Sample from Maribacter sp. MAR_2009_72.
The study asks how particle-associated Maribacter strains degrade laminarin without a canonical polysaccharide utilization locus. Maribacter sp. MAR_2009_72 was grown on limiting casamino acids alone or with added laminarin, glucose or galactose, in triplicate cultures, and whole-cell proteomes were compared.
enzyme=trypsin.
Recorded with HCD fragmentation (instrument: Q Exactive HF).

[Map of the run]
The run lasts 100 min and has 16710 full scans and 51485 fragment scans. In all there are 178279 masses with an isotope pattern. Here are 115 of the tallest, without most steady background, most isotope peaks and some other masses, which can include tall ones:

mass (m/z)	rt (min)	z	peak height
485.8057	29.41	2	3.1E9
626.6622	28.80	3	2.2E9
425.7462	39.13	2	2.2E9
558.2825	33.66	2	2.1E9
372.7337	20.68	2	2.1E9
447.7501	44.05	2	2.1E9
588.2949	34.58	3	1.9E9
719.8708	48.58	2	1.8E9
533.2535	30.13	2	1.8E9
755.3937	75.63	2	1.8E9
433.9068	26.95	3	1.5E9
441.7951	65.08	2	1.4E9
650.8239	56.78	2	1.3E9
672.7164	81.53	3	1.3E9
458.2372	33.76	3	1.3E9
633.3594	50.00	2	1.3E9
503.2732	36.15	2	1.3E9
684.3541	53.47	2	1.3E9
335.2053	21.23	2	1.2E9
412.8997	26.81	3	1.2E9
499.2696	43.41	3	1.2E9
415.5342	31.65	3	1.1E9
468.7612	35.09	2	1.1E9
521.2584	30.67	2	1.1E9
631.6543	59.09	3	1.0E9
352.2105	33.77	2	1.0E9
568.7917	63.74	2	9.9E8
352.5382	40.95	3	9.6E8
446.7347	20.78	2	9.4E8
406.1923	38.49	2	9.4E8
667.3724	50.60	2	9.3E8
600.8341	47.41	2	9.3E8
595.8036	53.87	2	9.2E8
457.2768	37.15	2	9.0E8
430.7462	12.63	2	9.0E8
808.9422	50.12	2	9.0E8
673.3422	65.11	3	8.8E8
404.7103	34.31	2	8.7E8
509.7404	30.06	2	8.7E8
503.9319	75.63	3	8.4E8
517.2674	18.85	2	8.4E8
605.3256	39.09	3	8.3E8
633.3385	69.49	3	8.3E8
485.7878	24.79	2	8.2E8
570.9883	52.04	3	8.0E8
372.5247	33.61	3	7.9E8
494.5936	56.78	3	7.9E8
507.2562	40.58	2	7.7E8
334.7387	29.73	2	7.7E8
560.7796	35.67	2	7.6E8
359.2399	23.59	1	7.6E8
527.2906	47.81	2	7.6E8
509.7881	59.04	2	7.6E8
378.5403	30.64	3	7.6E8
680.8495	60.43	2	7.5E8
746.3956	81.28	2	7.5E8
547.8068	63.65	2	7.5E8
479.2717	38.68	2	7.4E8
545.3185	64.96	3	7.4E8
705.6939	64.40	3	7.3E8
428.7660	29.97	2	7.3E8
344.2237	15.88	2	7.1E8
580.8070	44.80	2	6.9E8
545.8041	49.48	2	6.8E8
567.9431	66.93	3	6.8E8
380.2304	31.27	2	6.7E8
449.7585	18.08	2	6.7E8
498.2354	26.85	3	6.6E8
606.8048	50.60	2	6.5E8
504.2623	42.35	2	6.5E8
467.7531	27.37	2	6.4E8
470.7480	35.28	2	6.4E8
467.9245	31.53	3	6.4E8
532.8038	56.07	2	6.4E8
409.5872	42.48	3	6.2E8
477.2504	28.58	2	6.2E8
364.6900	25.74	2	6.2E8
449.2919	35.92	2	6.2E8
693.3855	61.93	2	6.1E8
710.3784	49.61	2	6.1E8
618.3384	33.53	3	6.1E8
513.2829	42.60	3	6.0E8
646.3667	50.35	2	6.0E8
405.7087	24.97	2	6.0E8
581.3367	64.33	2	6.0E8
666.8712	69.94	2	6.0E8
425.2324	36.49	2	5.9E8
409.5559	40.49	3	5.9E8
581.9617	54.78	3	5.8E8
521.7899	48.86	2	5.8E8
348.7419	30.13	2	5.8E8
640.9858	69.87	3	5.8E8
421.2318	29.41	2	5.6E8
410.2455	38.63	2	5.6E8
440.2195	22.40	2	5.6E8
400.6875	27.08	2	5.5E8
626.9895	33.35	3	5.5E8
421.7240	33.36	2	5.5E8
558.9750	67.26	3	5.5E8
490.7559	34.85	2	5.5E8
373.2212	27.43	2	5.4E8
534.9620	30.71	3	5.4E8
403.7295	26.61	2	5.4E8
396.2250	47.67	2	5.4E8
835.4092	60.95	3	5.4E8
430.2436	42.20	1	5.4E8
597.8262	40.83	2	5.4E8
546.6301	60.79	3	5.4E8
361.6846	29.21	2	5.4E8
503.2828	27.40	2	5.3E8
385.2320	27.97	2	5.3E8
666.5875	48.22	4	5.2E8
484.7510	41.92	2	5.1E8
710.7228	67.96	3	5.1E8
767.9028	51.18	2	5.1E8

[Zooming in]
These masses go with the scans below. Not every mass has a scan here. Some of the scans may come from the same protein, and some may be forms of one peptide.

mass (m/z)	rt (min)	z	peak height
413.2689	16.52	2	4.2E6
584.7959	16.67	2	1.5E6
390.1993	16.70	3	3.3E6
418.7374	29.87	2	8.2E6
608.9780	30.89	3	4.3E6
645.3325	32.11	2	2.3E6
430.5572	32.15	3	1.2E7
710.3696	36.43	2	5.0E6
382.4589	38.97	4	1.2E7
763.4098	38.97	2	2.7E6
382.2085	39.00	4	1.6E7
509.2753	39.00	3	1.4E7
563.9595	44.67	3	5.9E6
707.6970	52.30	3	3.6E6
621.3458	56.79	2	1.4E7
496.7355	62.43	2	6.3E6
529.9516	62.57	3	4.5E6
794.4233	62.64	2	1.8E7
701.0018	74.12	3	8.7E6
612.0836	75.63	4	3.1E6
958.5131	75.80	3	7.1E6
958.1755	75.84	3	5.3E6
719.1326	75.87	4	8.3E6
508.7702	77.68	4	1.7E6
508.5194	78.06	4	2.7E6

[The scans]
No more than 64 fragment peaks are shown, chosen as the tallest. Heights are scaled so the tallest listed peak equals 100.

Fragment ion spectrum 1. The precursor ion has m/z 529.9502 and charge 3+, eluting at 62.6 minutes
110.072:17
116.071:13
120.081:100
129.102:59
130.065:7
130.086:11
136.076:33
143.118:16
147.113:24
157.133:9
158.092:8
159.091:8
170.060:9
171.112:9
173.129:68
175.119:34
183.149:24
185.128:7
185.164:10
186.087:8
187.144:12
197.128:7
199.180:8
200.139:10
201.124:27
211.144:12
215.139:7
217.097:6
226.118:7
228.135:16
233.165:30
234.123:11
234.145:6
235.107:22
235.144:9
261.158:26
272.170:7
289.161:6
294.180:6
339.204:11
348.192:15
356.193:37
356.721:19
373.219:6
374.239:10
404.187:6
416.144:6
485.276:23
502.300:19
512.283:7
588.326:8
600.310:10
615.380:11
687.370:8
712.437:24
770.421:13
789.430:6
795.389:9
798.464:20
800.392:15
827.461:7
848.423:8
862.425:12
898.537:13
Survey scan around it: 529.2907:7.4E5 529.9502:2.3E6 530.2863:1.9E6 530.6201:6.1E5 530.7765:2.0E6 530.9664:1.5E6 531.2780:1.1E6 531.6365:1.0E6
Ion assignments: 147.11 (y1); 261.16 (y2); 374.24 (y3); 502.30 (y4); 615.38 (y5); 712.44 (y6); 356.72 (y6^2); 827.46 (y7); 201.12 (b2); 348.19 (b3); 129.10 (y1-H2O); 130.09 (y1-NH3); 485.28 (y4-NH3); 173.13 (a2); 339.20 (internal PIQ); 356.19 (internal QLN); 416.14 (internal NADD); 120.08 (immonium F)
Best candidate: SIFLNADDPIQLNK (confidence 99%)

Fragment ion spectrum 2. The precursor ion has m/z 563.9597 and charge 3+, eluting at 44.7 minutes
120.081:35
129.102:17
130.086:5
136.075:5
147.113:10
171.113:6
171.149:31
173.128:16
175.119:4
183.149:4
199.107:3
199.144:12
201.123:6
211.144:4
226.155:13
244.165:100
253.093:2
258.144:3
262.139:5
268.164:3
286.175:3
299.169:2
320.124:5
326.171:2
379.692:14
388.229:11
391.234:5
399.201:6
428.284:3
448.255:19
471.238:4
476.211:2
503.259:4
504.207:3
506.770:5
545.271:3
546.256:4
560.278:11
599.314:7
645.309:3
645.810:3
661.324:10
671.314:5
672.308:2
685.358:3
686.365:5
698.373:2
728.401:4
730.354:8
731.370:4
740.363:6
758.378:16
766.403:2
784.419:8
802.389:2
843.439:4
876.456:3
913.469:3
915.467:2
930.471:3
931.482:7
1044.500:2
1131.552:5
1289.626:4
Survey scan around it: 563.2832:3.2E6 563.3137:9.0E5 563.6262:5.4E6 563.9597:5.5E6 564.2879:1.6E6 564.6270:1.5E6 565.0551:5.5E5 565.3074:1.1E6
Ion assignments: 147.11 (y1); 262.14 (y2); 399.20 (y3); 599.31 (y5); 730.35 (y6); 843.44 (y7); 930.47 (y8); 1131.55 (y10); 645.31 (y12^2); 199.14 (b2); 286.18 (b3); 129.10 (y1-H2O); 130.09 (y1-NH3); 268.16 (b3-H2O); 171.15 (a2); 258.14 (internal SLG); 645.81 (y12^2+i); 931.48 (y8+i)
Best candidate: VVSLGTSNSLMSLHDK picked at isotope +2 (confidence 99%)

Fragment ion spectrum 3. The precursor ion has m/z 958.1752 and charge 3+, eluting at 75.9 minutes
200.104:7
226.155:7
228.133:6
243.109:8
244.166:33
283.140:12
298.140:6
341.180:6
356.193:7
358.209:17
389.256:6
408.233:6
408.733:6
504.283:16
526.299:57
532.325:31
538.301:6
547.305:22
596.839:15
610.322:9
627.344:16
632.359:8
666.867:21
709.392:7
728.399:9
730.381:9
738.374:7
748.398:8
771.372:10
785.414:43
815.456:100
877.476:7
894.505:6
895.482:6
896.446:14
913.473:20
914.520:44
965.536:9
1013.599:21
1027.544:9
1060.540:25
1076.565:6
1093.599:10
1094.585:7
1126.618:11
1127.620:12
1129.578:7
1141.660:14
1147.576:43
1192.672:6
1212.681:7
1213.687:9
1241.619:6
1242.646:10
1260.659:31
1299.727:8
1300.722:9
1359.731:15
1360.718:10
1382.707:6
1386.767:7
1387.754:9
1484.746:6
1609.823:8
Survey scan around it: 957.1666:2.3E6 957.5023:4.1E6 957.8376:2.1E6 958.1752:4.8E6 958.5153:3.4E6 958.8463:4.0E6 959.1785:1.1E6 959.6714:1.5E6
Ion assignments: 244.17 (y2); 358.21 (y3); 526.30 (y5); 627.34 (y6); 728.40 (y7); 785.41 (y8); 913.47 (y9); 1060.54 (y10); 1147.58 (y11); 1260.66 (y12); 1359.73 (y13); 1609.82 (y15); 243.11 (b2); 356.19 (b3); 894.51 (b8); 965.54 (b9); 1093.60 (b10); 547.31 (b10^2); 1192.67 (b11); 596.84 (b11^2); 632.36 (b12^2); 226.16 (y2-H2O); 341.18 (y3-NH3); 610.32 (y6-NH3); 896.45 (y9-NH3); 1242.65 (y12-H2O); 877.48 (b8-NH3); 1076.57 (b10-NH3); 538.30 (b10-H2O^2); 666.87 (b13-H2O^2); 748.40 (b14-H2O^2); 200.10 (internal AQ); 228.13 (internal NL); 283.14 (internal PAN); 298.14 (internal PAE)
Best candidate: QNLKPAEIAQVASYVISFQGTTPANPK (confidence 50%); alternatively QNLKPAEIAQVASYVLSFQGTTPANPK (confidence 50%)
The sequence fits with Ile and with Leu.
From: Cytochrome c oxidase cbb3-type subunit 3 (SAMN05192545_0878, A0ABY0U6P4, Maribacter dokdonensis)

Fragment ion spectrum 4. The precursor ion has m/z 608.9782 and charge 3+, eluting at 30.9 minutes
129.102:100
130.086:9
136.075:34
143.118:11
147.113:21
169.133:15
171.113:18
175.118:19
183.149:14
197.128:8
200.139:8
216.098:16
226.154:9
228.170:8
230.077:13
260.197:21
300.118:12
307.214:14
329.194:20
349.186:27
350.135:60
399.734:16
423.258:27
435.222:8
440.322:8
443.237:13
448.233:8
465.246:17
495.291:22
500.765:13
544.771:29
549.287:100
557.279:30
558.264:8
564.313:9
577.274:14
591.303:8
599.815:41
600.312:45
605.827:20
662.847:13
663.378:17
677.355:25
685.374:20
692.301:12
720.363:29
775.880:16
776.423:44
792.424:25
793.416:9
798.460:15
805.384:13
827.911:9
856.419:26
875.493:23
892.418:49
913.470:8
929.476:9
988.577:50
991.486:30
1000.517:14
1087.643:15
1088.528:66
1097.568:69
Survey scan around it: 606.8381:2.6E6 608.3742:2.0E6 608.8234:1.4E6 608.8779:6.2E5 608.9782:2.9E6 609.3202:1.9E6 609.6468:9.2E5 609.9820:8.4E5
Ion assignments: 175.12 (y1); 329.19 (y3); 443.24 (y4); 557.28 (y5); 685.37 (y6); 798.46 (y7); 399.73 (y7^2); 913.47 (y8); 1000.52 (y9); 500.77 (y9^2); 1097.57 (y10); 549.29 (y10^2); 605.83 (y11^2); 662.85 (y12^2); 720.36 (y13^2); 827.91 (y15^2); 856.42 (y16^2); 171.11 (b2); 448.23 (y8-H2O^2); 775.88 (y14-NH3^2); 143.12 (a2); 300.12 (internal PSD)
Best candidate: LGSQDNLPSDIKNNPGR (confidence 99%)
From: a variant or close relative of DUF2723 domain-containing protein (SAMN05192545_2811, A0ABY0USE2, Maribacter dokdonensis)
Further peaks fit a co-eluting peptide: KVLVVSITSNR, 2+, precursor 608.38. Ions: 228.17 (b2); 440.32 (b4); 677.36 (y6); 776.42 (y7); 875.49 (y8); 988.58 (y9); 1087.64 (y10)

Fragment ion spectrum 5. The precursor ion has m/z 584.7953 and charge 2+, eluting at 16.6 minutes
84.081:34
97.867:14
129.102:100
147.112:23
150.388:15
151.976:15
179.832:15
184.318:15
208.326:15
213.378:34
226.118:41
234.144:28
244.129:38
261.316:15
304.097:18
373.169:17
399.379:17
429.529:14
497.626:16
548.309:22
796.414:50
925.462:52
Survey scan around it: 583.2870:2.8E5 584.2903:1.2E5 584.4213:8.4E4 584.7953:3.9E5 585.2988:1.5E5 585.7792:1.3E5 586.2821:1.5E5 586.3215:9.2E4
Ion assignments: 147.11 (y1); 548.31 (y5); 796.41 (y7); 925.46 (y8); 244.13 (b2); 373.17 (b3); 129.10 (y1-H2O); 226.12 (b2-H2O); 84.08 (immonium K-NH3)
Best candidate: DKETFTQATK (confidence 85%)

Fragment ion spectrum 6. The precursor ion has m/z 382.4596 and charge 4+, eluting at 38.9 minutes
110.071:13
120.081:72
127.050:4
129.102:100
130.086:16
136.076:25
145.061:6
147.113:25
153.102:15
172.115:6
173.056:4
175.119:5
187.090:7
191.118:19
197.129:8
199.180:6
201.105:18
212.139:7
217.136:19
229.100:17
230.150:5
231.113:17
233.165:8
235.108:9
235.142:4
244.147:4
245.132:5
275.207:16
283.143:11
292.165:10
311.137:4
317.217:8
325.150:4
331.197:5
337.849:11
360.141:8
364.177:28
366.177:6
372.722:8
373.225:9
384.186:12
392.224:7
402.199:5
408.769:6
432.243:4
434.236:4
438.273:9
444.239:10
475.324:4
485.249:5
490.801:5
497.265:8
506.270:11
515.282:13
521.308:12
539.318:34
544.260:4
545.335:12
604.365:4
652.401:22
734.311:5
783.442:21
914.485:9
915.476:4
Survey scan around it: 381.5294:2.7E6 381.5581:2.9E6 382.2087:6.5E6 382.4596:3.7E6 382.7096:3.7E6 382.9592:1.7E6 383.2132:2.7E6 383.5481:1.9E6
Ion assignments: 147.11 (y1); 275.21 (y2); 438.27 (y3); 539.32 (y4); 652.40 (y5); 783.44 (y6); 392.22 (y6^2); 914.49 (y7); 506.27 (y8^2); 337.85 (y8^3); 173.06 (b2); 402.20 (b4); 515.28 (b5); 129.10 (y1-H2O); 130.09 (y1-NH3); 521.31 (y4-H2O); 384.19 (b4-H2O); 497.27 (b5-H2O); 485.25 (b9-H2O^2); 145.06 (a2); 360.14 (internal PMM); 136.08 (immonium Y)
Best candidate: DGTKIPMMITYKK picked at isotope +1 (confidence 99%)

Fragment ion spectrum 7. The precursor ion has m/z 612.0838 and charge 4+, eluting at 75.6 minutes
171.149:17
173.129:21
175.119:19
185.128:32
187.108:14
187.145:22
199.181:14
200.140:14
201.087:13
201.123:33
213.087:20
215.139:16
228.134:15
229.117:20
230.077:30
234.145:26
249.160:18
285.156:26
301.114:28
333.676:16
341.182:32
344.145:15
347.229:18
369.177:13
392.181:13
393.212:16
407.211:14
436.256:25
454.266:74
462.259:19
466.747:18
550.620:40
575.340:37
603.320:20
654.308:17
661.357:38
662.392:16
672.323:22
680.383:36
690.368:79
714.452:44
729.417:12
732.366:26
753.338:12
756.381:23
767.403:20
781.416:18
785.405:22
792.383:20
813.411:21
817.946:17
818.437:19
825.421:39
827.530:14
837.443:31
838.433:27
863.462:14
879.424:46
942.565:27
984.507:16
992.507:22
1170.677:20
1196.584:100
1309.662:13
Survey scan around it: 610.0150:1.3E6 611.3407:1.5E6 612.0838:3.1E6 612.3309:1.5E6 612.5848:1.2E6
Ion assignments: 714.45 (y7); 827.53 (y8); 942.57 (y9); 1170.68 (y11); 672.32 (b6); 785.41 (b7); 654.31 (b6-H2O); 767.40 (b7-H2O)
Best candidate: EKDADLIVDYIDIDLPGAITKK (confidence 90%)
From: DUF2723 domain-containing protein (SAMN05192545_2811, A0ABY0USE2, Maribacter dokdonensis)

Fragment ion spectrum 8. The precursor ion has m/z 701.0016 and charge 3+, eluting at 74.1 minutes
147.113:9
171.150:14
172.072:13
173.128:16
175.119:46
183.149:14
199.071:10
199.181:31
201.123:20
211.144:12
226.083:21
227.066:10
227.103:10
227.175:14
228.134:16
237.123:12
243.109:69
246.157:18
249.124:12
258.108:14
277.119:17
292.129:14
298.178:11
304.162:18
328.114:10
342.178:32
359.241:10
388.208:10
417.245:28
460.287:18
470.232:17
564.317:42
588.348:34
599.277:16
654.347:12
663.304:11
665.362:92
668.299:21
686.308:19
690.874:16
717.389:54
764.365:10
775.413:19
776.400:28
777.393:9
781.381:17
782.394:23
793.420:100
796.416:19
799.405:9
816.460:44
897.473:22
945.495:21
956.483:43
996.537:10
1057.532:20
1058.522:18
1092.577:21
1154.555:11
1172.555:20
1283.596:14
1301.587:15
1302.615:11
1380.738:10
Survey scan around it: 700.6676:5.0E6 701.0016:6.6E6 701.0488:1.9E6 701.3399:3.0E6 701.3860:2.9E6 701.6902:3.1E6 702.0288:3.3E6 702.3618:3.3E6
Ion assignments: 175.12 (y1); 304.16 (y2); 417.25 (y3); 564.32 (y4); 665.36 (y5); 793.42 (y6); 956.48 (y7); 1057.53 (y8); 1172.56 (y9); 1301.59 (y10); 243.11 (b2); 342.18 (b3); 470.23 (b4); 599.28 (b5); 686.31 (b6); 775.41 (y6-H2O); 776.40 (y6-NH3); 388.21 (y6-H2O^2); 1154.56 (y9-H2O); 1283.60 (y10-H2O); 226.08 (b2-NH3); 668.30 (b6-H2O); 781.38 (b7-H2O); 173.13 (internal SI-CO); 201.12 (internal SI); 228.13 (internal QV); 249.12 (internal TF); 258.11 (internal QE); 292.13 (internal YQ)
Best candidate: NQVQESIEDTYQTFLER picked at isotope +1 (confidence 99%)

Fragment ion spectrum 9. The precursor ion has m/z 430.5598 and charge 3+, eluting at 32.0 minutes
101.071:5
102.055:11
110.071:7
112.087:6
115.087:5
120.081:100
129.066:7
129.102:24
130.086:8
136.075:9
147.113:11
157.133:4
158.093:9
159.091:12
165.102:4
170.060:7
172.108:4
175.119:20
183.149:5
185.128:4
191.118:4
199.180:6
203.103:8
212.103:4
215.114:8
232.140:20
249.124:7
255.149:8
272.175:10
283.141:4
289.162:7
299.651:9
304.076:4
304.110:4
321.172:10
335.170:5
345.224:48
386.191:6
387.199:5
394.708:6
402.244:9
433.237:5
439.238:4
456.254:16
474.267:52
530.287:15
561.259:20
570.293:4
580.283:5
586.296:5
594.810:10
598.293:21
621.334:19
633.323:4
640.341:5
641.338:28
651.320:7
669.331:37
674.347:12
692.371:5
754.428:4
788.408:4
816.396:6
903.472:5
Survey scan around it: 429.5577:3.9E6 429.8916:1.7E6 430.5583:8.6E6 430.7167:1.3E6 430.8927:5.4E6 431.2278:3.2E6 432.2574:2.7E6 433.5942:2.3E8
Ion assignments: 175.12 (y1); 232.14 (y2); 345.22 (y3); 474.27 (y4); 621.33 (y5); 692.37 (y6); 903.47 (y8); 530.29 (y9^2); 594.81 (y10^2); 387.20 (b3); 598.29 (b5); 299.65 (b5^2); 669.33 (b6); 335.17 (b6^2); 816.40 (b7); 158.09 (y1-NH3); 215.11 (y2-NH3); 456.25 (y4-H2O); 788.41 (y7-H2O); 394.71 (y7-H2O^2); 586.30 (y10-NH3^2); 580.28 (b5-H2O); 651.32 (b6-H2O); 203.10 (a2); 641.34 (a6); 212.10 (internal PN); 283.14 (internal PNA); 439.24 (internal RPNA); 102.06 (immonium E); 112.09 (immonium R-NH3); 120.08 (immonium F)
Best candidate: TERPNAFELGR (confidence 99%)
From: DUF2723 domain-containing protein (SAMN05192545_2811, A0ABY0USE2, Maribacter dokdonensis)

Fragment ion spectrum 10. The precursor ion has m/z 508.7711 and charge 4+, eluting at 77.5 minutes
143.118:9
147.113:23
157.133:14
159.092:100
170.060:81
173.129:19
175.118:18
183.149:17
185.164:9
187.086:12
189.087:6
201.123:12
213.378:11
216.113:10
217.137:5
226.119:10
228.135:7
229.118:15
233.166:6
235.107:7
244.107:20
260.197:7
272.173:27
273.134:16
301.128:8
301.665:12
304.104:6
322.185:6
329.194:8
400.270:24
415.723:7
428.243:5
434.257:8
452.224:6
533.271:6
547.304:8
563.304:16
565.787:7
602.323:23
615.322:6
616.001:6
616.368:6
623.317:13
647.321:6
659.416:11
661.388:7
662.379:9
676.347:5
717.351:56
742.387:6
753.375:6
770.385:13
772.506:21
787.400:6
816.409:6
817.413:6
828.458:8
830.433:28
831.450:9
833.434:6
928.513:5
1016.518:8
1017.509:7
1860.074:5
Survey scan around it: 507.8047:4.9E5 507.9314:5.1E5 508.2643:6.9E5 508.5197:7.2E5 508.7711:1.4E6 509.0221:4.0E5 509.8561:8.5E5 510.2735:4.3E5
Ion assignments: 175.12 (y1); 272.17 (y2); 400.27 (y3); 602.32 (y5); 301.67 (y5^2); 717.35 (y6); 830.43 (y7); 415.72 (y7^2); 1016.52 (y8); 565.79 (y9^2); 753.38 (y12^2); 817.41 (y13^2); 615.32 (y15^3); 787.40 (b6); 623.32 (b5-NH3); 770.39 (b6-NH3); 201.12 (internal ID-CO); 228.14 (internal IN); 229.12 (internal ID); 273.13 (internal NW-CO); 301.13 (internal NW); 159.09 (immonium W)
Best candidate: WPIKDFINWIDSDKPR picked at isotope +2 (confidence 99%)
From: DUF2723 domain-containing protein (SAMN05192545_2811, A0ABY0USE2, Maribacter dokdonensis)

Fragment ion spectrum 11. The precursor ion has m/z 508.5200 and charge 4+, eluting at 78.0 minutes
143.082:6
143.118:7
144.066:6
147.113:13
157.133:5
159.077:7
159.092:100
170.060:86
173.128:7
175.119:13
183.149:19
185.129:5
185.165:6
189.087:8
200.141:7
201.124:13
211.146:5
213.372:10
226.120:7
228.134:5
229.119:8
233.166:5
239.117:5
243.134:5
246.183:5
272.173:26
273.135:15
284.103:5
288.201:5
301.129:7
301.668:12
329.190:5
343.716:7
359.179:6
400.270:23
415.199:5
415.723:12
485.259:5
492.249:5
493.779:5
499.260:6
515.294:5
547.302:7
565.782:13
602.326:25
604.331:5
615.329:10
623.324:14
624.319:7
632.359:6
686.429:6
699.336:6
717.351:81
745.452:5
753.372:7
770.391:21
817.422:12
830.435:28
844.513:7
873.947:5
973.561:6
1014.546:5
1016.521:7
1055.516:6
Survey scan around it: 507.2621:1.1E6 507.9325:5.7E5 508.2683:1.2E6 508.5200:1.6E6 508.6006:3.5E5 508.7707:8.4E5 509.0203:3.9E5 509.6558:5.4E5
Ion assignments: 175.12 (y1); 272.17 (y2); 400.27 (y3); 515.29 (y4); 602.33 (y5); 301.67 (y5^2); 717.35 (y6); 359.18 (y6^2); 830.44 (y7); 415.72 (y7^2); 1016.52 (y8); 565.78 (y9^2); 753.37 (y12^2); 817.42 (y13^2); 873.95 (y14^2); 615.33 (y15^3); 1014.55 (b8); 699.34 (y6-H2O); 623.32 (b5-NH3); 770.39 (b6-NH3); 499.26 (b8-NH3^2); 183.15 (internal PI-CO); 200.14 (internal IN-CO); 201.12 (internal ID-CO); 211.15 (internal PI); 228.13 (internal IN); 229.12 (internal ID); 273.14 (internal NW-CO); 301.13 (internal NW); 415.20 (internal WID); 159.09 (immonium W)
Best candidate: WPIKDFINWIDSDKPR picked at isotope +1 (confidence 99%)
From: DUF2723 domain-containing protein (SAMN05192545_2811, A0ABY0USE2, Maribacter dokdonensis)

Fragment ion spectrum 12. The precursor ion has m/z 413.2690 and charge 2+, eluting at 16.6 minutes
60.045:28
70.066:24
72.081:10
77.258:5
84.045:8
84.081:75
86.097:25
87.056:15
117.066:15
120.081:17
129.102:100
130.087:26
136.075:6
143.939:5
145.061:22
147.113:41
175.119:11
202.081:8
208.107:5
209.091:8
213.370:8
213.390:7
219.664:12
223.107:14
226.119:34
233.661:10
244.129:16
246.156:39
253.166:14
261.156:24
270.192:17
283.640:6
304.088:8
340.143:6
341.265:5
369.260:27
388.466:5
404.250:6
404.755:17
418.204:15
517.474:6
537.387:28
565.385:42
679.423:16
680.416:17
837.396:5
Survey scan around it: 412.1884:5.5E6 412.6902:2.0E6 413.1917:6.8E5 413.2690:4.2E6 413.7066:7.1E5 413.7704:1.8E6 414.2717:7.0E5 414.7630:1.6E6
Ion assignments: 147.11 (y1); 261.16 (y2); 270.19 (b2); 369.26 (b3); 233.66 (b4^2); 565.39 (b5); 679.42 (b6); 129.10 (y1-H2O); 130.09 (y1-NH3); 244.13 (y2-NH3); 253.17 (b2-NH3); 341.27 (a3); 537.39 (a5); 404.76 (parent-NH3^2); 70.07 (immonium P); 72.08 (immonium V); 84.08 (immonium K-NH3); 86.10 (immonium L/I); 87.06 (immonium N)
Best candidate: IRVPVNK (confidence 95%)
From: DUF2723 domain-containing protein (SAMN05192545_2811, A0ABY0USE2, Maribacter dokdonensis)

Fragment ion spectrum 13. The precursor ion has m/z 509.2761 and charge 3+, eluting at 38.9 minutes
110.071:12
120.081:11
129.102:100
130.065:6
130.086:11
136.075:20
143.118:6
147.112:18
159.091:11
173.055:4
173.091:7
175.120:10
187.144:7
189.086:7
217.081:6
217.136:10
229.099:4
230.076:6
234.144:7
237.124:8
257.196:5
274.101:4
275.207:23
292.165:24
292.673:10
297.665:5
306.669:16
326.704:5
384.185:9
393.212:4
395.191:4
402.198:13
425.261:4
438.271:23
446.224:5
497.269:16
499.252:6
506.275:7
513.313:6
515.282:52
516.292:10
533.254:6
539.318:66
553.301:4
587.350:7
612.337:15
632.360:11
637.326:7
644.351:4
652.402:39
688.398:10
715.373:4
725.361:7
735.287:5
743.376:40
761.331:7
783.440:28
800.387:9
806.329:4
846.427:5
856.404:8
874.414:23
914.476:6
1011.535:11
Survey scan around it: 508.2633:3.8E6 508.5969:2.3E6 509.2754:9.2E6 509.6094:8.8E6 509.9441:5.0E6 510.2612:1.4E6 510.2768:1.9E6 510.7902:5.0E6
Ion assignments: 147.11 (y1); 275.21 (y2); 438.27 (y3); 539.32 (y4); 652.40 (y5); 326.70 (y5^2); 783.44 (y6); 914.48 (y7); 1011.54 (y8); 506.28 (y8^2); 173.06 (b2); 274.10 (b3); 402.20 (b4); 515.28 (b5); 612.34 (b6); 306.67 (b6^2); 743.38 (b7); 874.41 (b8); 129.10 (y1-H2O); 130.09 (y1-NH3); 257.20 (y2-H2O); 384.19 (b4-H2O); 497.27 (b5-H2O); 297.67 (b6-H2O^2); 725.36 (b7-H2O); 856.40 (b8-H2O); 229.10 (internal PM); 292.17 (internal YK); 393.21 (internal TYK); 136.08 (immonium Y)
Best candidate: DGTKIPMMITYKK (confidence 99%)

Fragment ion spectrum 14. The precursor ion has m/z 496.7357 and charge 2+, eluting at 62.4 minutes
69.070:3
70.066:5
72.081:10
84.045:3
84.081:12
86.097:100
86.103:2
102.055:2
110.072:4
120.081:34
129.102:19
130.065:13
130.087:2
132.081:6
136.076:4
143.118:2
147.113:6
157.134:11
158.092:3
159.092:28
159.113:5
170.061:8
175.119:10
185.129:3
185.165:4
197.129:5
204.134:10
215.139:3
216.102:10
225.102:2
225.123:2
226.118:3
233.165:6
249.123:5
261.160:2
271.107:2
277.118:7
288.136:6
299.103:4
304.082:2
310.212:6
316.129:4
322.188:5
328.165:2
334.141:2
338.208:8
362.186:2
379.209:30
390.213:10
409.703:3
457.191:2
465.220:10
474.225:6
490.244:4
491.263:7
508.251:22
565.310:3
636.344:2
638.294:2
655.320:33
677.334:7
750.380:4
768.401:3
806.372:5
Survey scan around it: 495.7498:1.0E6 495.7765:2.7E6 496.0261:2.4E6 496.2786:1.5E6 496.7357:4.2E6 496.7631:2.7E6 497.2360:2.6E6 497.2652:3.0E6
Ion assignments: 147.11 (y1); 204.13 (y2); 390.21 (y3); 491.26 (y4); 677.33 (y5); 806.37 (y6); 316.13 (b2); 129.10 (y1-H2O); 130.09 (y1-NH3); 288.14 (a2); 84.05 (immonium E-H2O); 84.08 (immonium K-NH3); 102.06 (immonium E); 159.09 (immonium W)
Best candidate: WEWTWGK (confidence 99%)
From: Cytochrome c oxidase cbb3-type subunit 3 (SAMN05192545_0878, A0ABY0U6P4, Maribacter dokdonensis)

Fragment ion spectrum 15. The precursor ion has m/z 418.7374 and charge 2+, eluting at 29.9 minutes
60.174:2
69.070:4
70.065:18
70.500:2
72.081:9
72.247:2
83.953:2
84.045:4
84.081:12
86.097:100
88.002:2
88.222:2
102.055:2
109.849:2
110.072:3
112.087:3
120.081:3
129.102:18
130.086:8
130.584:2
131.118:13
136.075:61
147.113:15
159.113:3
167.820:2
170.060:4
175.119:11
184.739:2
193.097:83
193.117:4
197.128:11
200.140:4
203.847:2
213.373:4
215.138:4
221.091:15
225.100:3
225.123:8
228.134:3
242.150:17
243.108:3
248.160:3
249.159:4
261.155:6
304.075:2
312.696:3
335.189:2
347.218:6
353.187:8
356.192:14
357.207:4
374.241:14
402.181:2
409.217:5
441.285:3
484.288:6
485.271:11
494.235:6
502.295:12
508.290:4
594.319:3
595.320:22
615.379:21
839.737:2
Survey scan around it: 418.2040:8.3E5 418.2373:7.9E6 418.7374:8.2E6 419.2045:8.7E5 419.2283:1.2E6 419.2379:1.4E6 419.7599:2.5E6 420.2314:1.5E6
Ion assignments: 175.12 (y1); 409.22 (y3); 508.29 (y4); 595.32 (y5); 242.15 (b2); 353.19 (y6-H2O^2); 225.12 (b2-NH3); 72.08 (immonium V); 84.05 (immonium Q-NH3); 86.10 (immonium L/I); 112.09 (immonium R-NH3); 120.08 (immonium F)
Best candidate: IQSVSFR (confidence 45%); alternatively GYLQNIK picked at isotope +1 (confidence 25%)
The evidence is split between these peptides.
From: DUF2723 domain-containing protein (SAMN05192545_2811, A0ABY0USE2, Maribacter dokdonensis), if the peptide is right

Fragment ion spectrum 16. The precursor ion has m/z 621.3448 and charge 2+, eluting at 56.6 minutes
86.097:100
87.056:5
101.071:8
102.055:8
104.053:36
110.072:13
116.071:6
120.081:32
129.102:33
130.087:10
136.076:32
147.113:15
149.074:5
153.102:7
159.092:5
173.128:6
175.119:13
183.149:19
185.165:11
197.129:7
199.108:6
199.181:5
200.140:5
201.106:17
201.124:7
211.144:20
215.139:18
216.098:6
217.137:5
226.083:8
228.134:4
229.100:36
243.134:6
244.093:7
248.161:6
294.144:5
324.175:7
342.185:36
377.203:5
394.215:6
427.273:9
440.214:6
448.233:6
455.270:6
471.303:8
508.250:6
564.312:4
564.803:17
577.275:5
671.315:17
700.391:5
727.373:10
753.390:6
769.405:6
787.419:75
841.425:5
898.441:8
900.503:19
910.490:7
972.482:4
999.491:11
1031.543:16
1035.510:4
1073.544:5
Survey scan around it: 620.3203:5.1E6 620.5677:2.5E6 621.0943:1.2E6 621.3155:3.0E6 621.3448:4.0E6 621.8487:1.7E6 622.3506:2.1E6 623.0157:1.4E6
Ion assignments: 147.11 (y1); 377.20 (y3); 787.42 (y7); 394.22 (y7^2); 900.50 (y8); 1031.54 (y9); 564.80 (y10^2); 211.14 (b2); 342.19 (b3); 455.27 (b4); 129.10 (y1-H2O); 130.09 (y1-NH3); 769.41 (y7-H2O); 324.18 (b3-H2O); 183.15 (a2); 427.27 (a4); 201.11 (internal PM-CO); 229.10 (internal PM); 86.10 (immonium L/I); 102.06 (immonium E); 104.05 (immonium M)
Best candidate: LPMLPLEATEK (confidence 99%)
Further peaks fit a co-eluting peptide: ELTGGIYFGER, 2+, precursor 621.31. Ions: 175.12 (y1); 243.13 (b2); 508.25 (y4); 671.32 (y5); 841.43 (y7); 898.44 (y8); 999.49 (y9)

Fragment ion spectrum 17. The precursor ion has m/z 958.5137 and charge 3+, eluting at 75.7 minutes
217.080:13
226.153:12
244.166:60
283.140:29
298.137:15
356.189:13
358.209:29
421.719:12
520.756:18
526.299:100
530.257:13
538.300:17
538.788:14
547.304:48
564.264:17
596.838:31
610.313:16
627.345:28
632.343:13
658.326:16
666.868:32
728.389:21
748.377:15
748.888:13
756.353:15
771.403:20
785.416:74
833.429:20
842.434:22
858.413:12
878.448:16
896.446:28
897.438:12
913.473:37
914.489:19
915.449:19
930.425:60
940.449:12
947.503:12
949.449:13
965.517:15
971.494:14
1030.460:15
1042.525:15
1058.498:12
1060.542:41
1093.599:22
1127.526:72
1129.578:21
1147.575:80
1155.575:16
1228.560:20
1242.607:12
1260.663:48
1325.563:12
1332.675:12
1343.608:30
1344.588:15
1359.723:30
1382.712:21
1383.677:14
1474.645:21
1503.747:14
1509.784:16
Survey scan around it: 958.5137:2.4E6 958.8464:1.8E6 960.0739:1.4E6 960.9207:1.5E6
Ion assignments: 244.17 (y2); 358.21 (y3); 526.30 (y5); 627.35 (y6); 728.39 (y7); 785.42 (y8); 913.47 (y9); 1060.54 (y10); 1147.58 (y11); 1260.66 (y12); 1359.72 (y13); 356.19 (b3); 1093.60 (b10); 547.30 (b10^2); 596.84 (b11^2); 226.15 (y2-H2O); 610.31 (y6-NH3); 896.45 (y9-NH3); 1042.53 (y10-H2O); 538.30 (b10-H2O^2); 538.79 (b10-NH3^2); 666.87 (b13-H2O^2); 748.89 (b14-NH3^2); 283.14 (internal PAN)
Best candidate: QNLKPAEIAQVASYVISFQGTTPANPK picked at isotope +1 (confidence 50%); alternatively QNLKPAEIAQVASYVLSFQGTTPANPK picked at isotope +1 (confidence 50%)
The sequence fits with Ile and with Leu.
From: Cytochrome c oxidase cbb3-type subunit 3 (SAMN05192545_0878, A0ABY0U6P4, Maribacter dokdonensis)

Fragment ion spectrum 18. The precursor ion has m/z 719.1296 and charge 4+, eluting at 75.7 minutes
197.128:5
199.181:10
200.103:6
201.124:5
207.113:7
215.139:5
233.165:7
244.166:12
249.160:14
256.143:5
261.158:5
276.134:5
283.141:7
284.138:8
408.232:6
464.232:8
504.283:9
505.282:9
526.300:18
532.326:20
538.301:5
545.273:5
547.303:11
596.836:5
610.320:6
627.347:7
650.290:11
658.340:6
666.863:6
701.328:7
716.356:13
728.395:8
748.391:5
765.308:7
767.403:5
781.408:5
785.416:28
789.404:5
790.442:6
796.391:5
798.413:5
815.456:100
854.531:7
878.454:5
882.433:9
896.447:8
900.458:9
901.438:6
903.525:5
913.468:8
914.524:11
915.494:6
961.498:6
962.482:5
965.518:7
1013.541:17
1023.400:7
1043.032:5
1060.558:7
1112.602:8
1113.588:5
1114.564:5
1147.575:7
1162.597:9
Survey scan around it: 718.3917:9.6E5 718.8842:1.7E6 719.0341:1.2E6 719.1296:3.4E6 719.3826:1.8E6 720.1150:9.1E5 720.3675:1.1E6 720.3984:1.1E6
Ion assignments: 244.17 (y2); 526.30 (y5); 627.35 (y6); 728.40 (y7); 785.42 (y8); 913.47 (y9); 1147.58 (y11); 915.49 (y26^3); 547.30 (b10^2); 596.84 (b11^2); 610.32 (y6-NH3); 767.40 (y8-H2O); 896.45 (y9-NH3); 538.30 (b10-H2O^2); 666.86 (b13-H2O^2); 283.14 (internal PAN)
Best candidate: QNLKPAEIAQVASYVISFQGTTPANPK picked at isotope +1 (confidence 30%); alternatively QNLKPAEIAQVASYVLSFQGTTPANPK picked at isotope +1 (confidence 30%); alternatively QN[Deamidated]LKPAEIAQVASYVISFQGTTPANPK (confidence 25%)
From: Cytochrome c oxidase cbb3-type subunit 3 (SAMN05192545_0878, A0ABY0U6P4, Maribacter dokdonensis)

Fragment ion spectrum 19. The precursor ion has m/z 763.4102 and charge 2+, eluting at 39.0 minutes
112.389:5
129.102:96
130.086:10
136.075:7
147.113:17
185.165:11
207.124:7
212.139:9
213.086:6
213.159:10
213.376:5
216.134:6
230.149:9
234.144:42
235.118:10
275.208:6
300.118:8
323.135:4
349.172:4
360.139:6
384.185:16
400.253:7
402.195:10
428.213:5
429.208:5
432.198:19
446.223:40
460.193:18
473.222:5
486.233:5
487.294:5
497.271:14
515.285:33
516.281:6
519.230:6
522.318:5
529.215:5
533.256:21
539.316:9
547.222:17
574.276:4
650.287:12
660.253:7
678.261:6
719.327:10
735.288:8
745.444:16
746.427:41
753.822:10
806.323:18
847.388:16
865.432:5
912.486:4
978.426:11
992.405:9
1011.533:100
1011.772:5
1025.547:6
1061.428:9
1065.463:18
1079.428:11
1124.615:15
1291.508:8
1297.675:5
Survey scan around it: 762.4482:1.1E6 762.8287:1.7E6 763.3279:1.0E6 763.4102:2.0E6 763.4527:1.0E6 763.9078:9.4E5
The same neutral mass as scan 13, at another charge and at about the same time. The peaks in common include scan 13's b4, b5, y1, y2, y4 and y8.
Ion assignments: 147.11 (y1); 275.21 (y2); 539.32 (y4); 1011.53 (y8); 1124.62 (y9); 402.20 (b4); 515.29 (b5); 129.10 (y1-H2O); 130.09 (y1-NH3); 384.19 (b4-H2O); 497.27 (b5-H2O); 360.14 (internal PMM); 400.25 (internal GTKI); 473.22 (internal IPMM); 136.08 (immonium Y)
Best candidate: DGTKIPMMITYKK (confidence 90%)

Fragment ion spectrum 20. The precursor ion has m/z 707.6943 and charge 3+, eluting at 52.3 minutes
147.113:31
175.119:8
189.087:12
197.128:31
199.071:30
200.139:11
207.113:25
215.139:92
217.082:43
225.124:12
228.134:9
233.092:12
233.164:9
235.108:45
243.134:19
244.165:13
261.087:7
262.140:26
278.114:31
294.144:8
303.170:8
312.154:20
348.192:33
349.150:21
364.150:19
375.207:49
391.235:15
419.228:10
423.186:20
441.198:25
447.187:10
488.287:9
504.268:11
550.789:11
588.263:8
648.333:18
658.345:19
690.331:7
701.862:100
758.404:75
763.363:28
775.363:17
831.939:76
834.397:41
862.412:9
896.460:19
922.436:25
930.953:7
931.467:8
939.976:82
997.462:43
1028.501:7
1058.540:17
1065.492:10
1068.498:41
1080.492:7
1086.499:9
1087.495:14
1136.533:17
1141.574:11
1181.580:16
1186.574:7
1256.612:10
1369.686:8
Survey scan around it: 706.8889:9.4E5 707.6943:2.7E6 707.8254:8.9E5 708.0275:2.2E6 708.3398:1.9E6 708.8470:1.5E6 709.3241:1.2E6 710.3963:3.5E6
Ion assignments: 147.11 (y1); 262.14 (y2); 504.27 (y4); 862.41 (y7); 1058.54 (y9); 658.35 (y11^2); 701.86 (y12^2); 758.40 (y13^2); 831.94 (y14^2); 896.46 (y15^2); 939.98 (y16^2); 243.13 (b2); 931.47 (y16-NH3^2); 225.12 (b2-H2O); 312.15 (b3-H2O); 441.20 (b4-H2O); 588.26 (b5-H2O); 215.14 (a2); 189.09 (internal ST); 197.13 (internal PV); 199.07 (internal SE-H2O); 217.08 (internal SE); 364.15 (internal SEF)
Best candidate: EISEFISTRPVTQEELDK (confidence 99%)
Further peaks fit a co-eluting peptide: YALAYADGAEFPK, 2+, precursor 708.35. Ions: 235.11 (b2); 244.17 (y2); 348.19 (b3); 391.24 (y3); 419.23 (b4); 648.33 (y6); 763.36 (y7); 834.40 (y8); 997.46 (y9); 1068.50 (y10); 1181.58 (y11)

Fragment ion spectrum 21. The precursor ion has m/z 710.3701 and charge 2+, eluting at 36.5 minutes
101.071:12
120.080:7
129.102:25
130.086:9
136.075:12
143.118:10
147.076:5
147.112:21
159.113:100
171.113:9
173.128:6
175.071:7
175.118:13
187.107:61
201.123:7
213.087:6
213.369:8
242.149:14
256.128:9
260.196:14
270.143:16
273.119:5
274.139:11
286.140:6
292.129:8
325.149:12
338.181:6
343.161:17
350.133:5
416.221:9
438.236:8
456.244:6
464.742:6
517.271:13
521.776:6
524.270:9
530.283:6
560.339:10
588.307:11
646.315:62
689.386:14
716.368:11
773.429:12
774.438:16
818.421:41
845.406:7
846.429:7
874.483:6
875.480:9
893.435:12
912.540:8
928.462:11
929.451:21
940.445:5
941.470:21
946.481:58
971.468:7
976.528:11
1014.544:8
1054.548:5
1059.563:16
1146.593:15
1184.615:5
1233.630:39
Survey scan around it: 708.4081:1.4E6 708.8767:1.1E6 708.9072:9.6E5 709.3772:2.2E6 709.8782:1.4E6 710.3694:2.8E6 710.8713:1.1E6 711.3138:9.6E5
Ion assignments: 147.11 (y1); 260.20 (y2); 560.34 (y5); 689.39 (y6); 818.42 (y7); 946.48 (y8); 1059.56 (y9); 530.28 (y9^2); 1146.59 (y10); 1233.63 (y11); 187.11 (b2); 274.14 (b3); 129.10 (y1-H2O); 130.09 (y1-NH3); 928.46 (y8-H2O); 929.45 (y8-NH3); 464.74 (y8-H2O^2); 521.78 (y9-NH3^2); 256.13 (b3-H2O); 343.16 (b4-H2O); 456.24 (b5-H2O); 159.11 (a2); 147.08 (internal SS-CO); 173.13 (internal SL-CO); 175.07 (internal SS); 201.12 (internal SL); 242.15 (internal LQ); 101.07 (immonium Q)
Best candidate: SVSSLQEENSVLK (confidence 99%)

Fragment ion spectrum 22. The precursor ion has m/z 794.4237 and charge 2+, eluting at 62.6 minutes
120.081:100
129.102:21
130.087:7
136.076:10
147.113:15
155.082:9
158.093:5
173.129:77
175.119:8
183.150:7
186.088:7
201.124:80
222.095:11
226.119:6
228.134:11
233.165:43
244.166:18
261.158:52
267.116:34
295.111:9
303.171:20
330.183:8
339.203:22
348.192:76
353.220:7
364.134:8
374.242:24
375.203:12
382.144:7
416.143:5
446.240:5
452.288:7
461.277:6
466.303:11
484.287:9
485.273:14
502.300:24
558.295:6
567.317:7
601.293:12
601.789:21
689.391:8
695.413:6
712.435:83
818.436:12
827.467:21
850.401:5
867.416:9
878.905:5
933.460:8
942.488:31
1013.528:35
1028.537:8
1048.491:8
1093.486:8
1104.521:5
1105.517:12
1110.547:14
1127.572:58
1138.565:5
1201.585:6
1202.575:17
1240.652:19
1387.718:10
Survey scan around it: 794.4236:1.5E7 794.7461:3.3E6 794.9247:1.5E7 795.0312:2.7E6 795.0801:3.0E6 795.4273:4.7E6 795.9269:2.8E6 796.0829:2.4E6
Same neutral mass as scan 1, in a different charge state and at about the same time. Recurring here: that scan's b2, b3, y1, y2, y3, y4, y6 and y7.
Ion assignments: 147.11 (y1); 261.16 (y2); 374.24 (y3); 502.30 (y4); 712.44 (y6); 827.47 (y7); 942.49 (y8); 1013.53 (y9); 1127.57 (y10); 1240.65 (y11); 1387.72 (y12); 201.12 (b2); 348.19 (b3); 461.28 (b4); 129.10 (y1-H2O); 130.09 (y1-NH3); 484.29 (y4-H2O); 485.27 (y4-NH3); 695.41 (y6-NH3); 1110.55 (y10-NH3); 330.18 (b3-H2O); 558.30 (b5-NH3); 173.13 (a2); 158.09 (internal NA-CO); 186.09 (internal NA); 228.13 (internal LN); 339.20 (internal PIQ); 375.20 (internal FLN); 416.14 (internal NADD); 446.24 (internal FLNA); 452.29 (internal PIQL); 120.08 (immonium F)
Best candidate: SIFLNADDPIQLNK (confidence 99%)

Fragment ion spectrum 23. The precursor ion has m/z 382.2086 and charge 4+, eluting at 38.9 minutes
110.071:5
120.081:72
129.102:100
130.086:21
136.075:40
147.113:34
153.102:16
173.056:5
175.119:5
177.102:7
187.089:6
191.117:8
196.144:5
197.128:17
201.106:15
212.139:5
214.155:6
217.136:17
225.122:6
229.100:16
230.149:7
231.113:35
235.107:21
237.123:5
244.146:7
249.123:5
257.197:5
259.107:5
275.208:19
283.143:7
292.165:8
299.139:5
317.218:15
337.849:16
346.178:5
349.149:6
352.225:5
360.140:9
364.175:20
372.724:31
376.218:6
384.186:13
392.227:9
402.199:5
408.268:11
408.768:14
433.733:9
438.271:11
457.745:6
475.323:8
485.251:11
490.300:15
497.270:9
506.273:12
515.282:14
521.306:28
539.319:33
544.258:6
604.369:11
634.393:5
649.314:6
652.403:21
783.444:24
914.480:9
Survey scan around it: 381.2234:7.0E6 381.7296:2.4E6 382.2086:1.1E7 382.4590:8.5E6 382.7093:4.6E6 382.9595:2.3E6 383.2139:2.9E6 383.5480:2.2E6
The same neutral mass as scan 19, at another charge and at about the same time. Recurring here: scan 19's b4, b5, y1, y2 and y4.
Ion assignments: 147.11 (y1); 275.21 (y2); 438.27 (y3); 539.32 (y4); 652.40 (y5); 783.44 (y6); 392.23 (y6^2); 914.48 (y7); 457.75 (y7^2); 506.27 (y8^2); 337.85 (y8^3); 173.06 (b2); 402.20 (b4); 515.28 (b5); 129.10 (y1-H2O); 130.09 (y1-NH3); 257.20 (y2-H2O); 521.31 (y4-H2O); 634.39 (y5-H2O); 384.19 (b4-H2O); 497.27 (b5-H2O); 485.25 (b9-H2O^2); 346.18 (internal MIT); 360.14 (internal PMM); 136.08 (immonium Y)
Best candidate: DGTKIPMMITYKK (confidence 99%)

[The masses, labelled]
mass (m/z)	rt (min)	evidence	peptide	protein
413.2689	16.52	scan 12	IRVPVNK	DUF2723 domain-containing protein (A0ABY0USE2)
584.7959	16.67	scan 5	DKETFTQATK	-
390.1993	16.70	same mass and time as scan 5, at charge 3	DKETFTQATK	-
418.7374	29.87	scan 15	IQSVSFR (only a guess)	DUF2723 domain-containing protein (A0ABY0USE2), if the peptide is right
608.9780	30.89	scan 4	LGSQDNLPSDIKNNPGR	a variant or close relative of DUF2723 domain-containing protein (A0ABY0USE2)
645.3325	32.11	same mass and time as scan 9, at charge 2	TERPNAFELGR	DUF2723 domain-containing protein (A0ABY0USE2)
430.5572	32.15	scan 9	TERPNAFELGR	DUF2723 domain-containing protein (A0ABY0USE2)
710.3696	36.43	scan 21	SVSSLQEENSVLK	-
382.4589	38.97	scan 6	DGTKIPMMITYKK picked at isotope +1	-
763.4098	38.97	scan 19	DGTKIPMMITYKK	-
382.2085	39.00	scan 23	DGTKIPMMITYKK	-
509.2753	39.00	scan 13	DGTKIPMMITYKK	-
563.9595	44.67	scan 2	VVSLGTSNSLMSLHDK picked at isotope +2	-
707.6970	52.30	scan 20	EISEFISTRPVTQEELDK	-
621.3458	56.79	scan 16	LPMLPLEATEK	-
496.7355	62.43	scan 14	WEWTWGK	Cytochrome c oxidase cbb3-type subunit 3 (A0ABY0U6P4)
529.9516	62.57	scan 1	SIFLNADDPIQLNK	-
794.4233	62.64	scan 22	SIFLNADDPIQLNK	-
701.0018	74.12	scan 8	NQVQESIEDTYQTFLER picked at isotope +1	-
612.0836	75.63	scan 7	EKDADLIVDYIDIDLPGAITKK	DUF2723 domain-containing protein (A0ABY0USE2)
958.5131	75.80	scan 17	QNLKPAEIAQVASYVISFQGTTPANPK picked at isotope +1 (I or L uncertain)	Cytochrome c oxidase cbb3-type subunit 3 (A0ABY0U6P4)
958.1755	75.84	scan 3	QNLKPAEIAQVASYVISFQGTTPANPK (I or L uncertain)	Cytochrome c oxidase cbb3-type subunit 3 (A0ABY0U6P4)
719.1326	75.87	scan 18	QNLKPAEIAQVASYVISFQGTTPANPK picked at isotope +1 (I or L uncertain)	Cytochrome c oxidase cbb3-type subunit 3 (A0ABY0U6P4)
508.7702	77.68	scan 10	WPIKDFINWIDSDKPR picked at isotope +2	DUF2723 domain-containing protein (A0ABY0USE2)
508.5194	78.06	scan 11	WPIKDFINWIDSDKPR picked at isotope +1	DUF2723 domain-containing protein (A0ABY0USE2)

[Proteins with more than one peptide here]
- Scans 3, 14, 17 and 18: 2 peptides of Cytochrome c oxidase cbb3-type subunit 3 (SAMN05192545_0878, A0ABY0U6P4, Maribacter dokdonensis). These scans cover residues 86-92 and 256-282 of its 318 residues.
- Scans 4, 7, 9, 10, 11 and 12: 5 peptides of DUF2723 domain-containing protein (SAMN05192545_2811, A0ABY0USE2, Maribacter dokdonensis) or of its close relatives. Scan 15 may belong here too.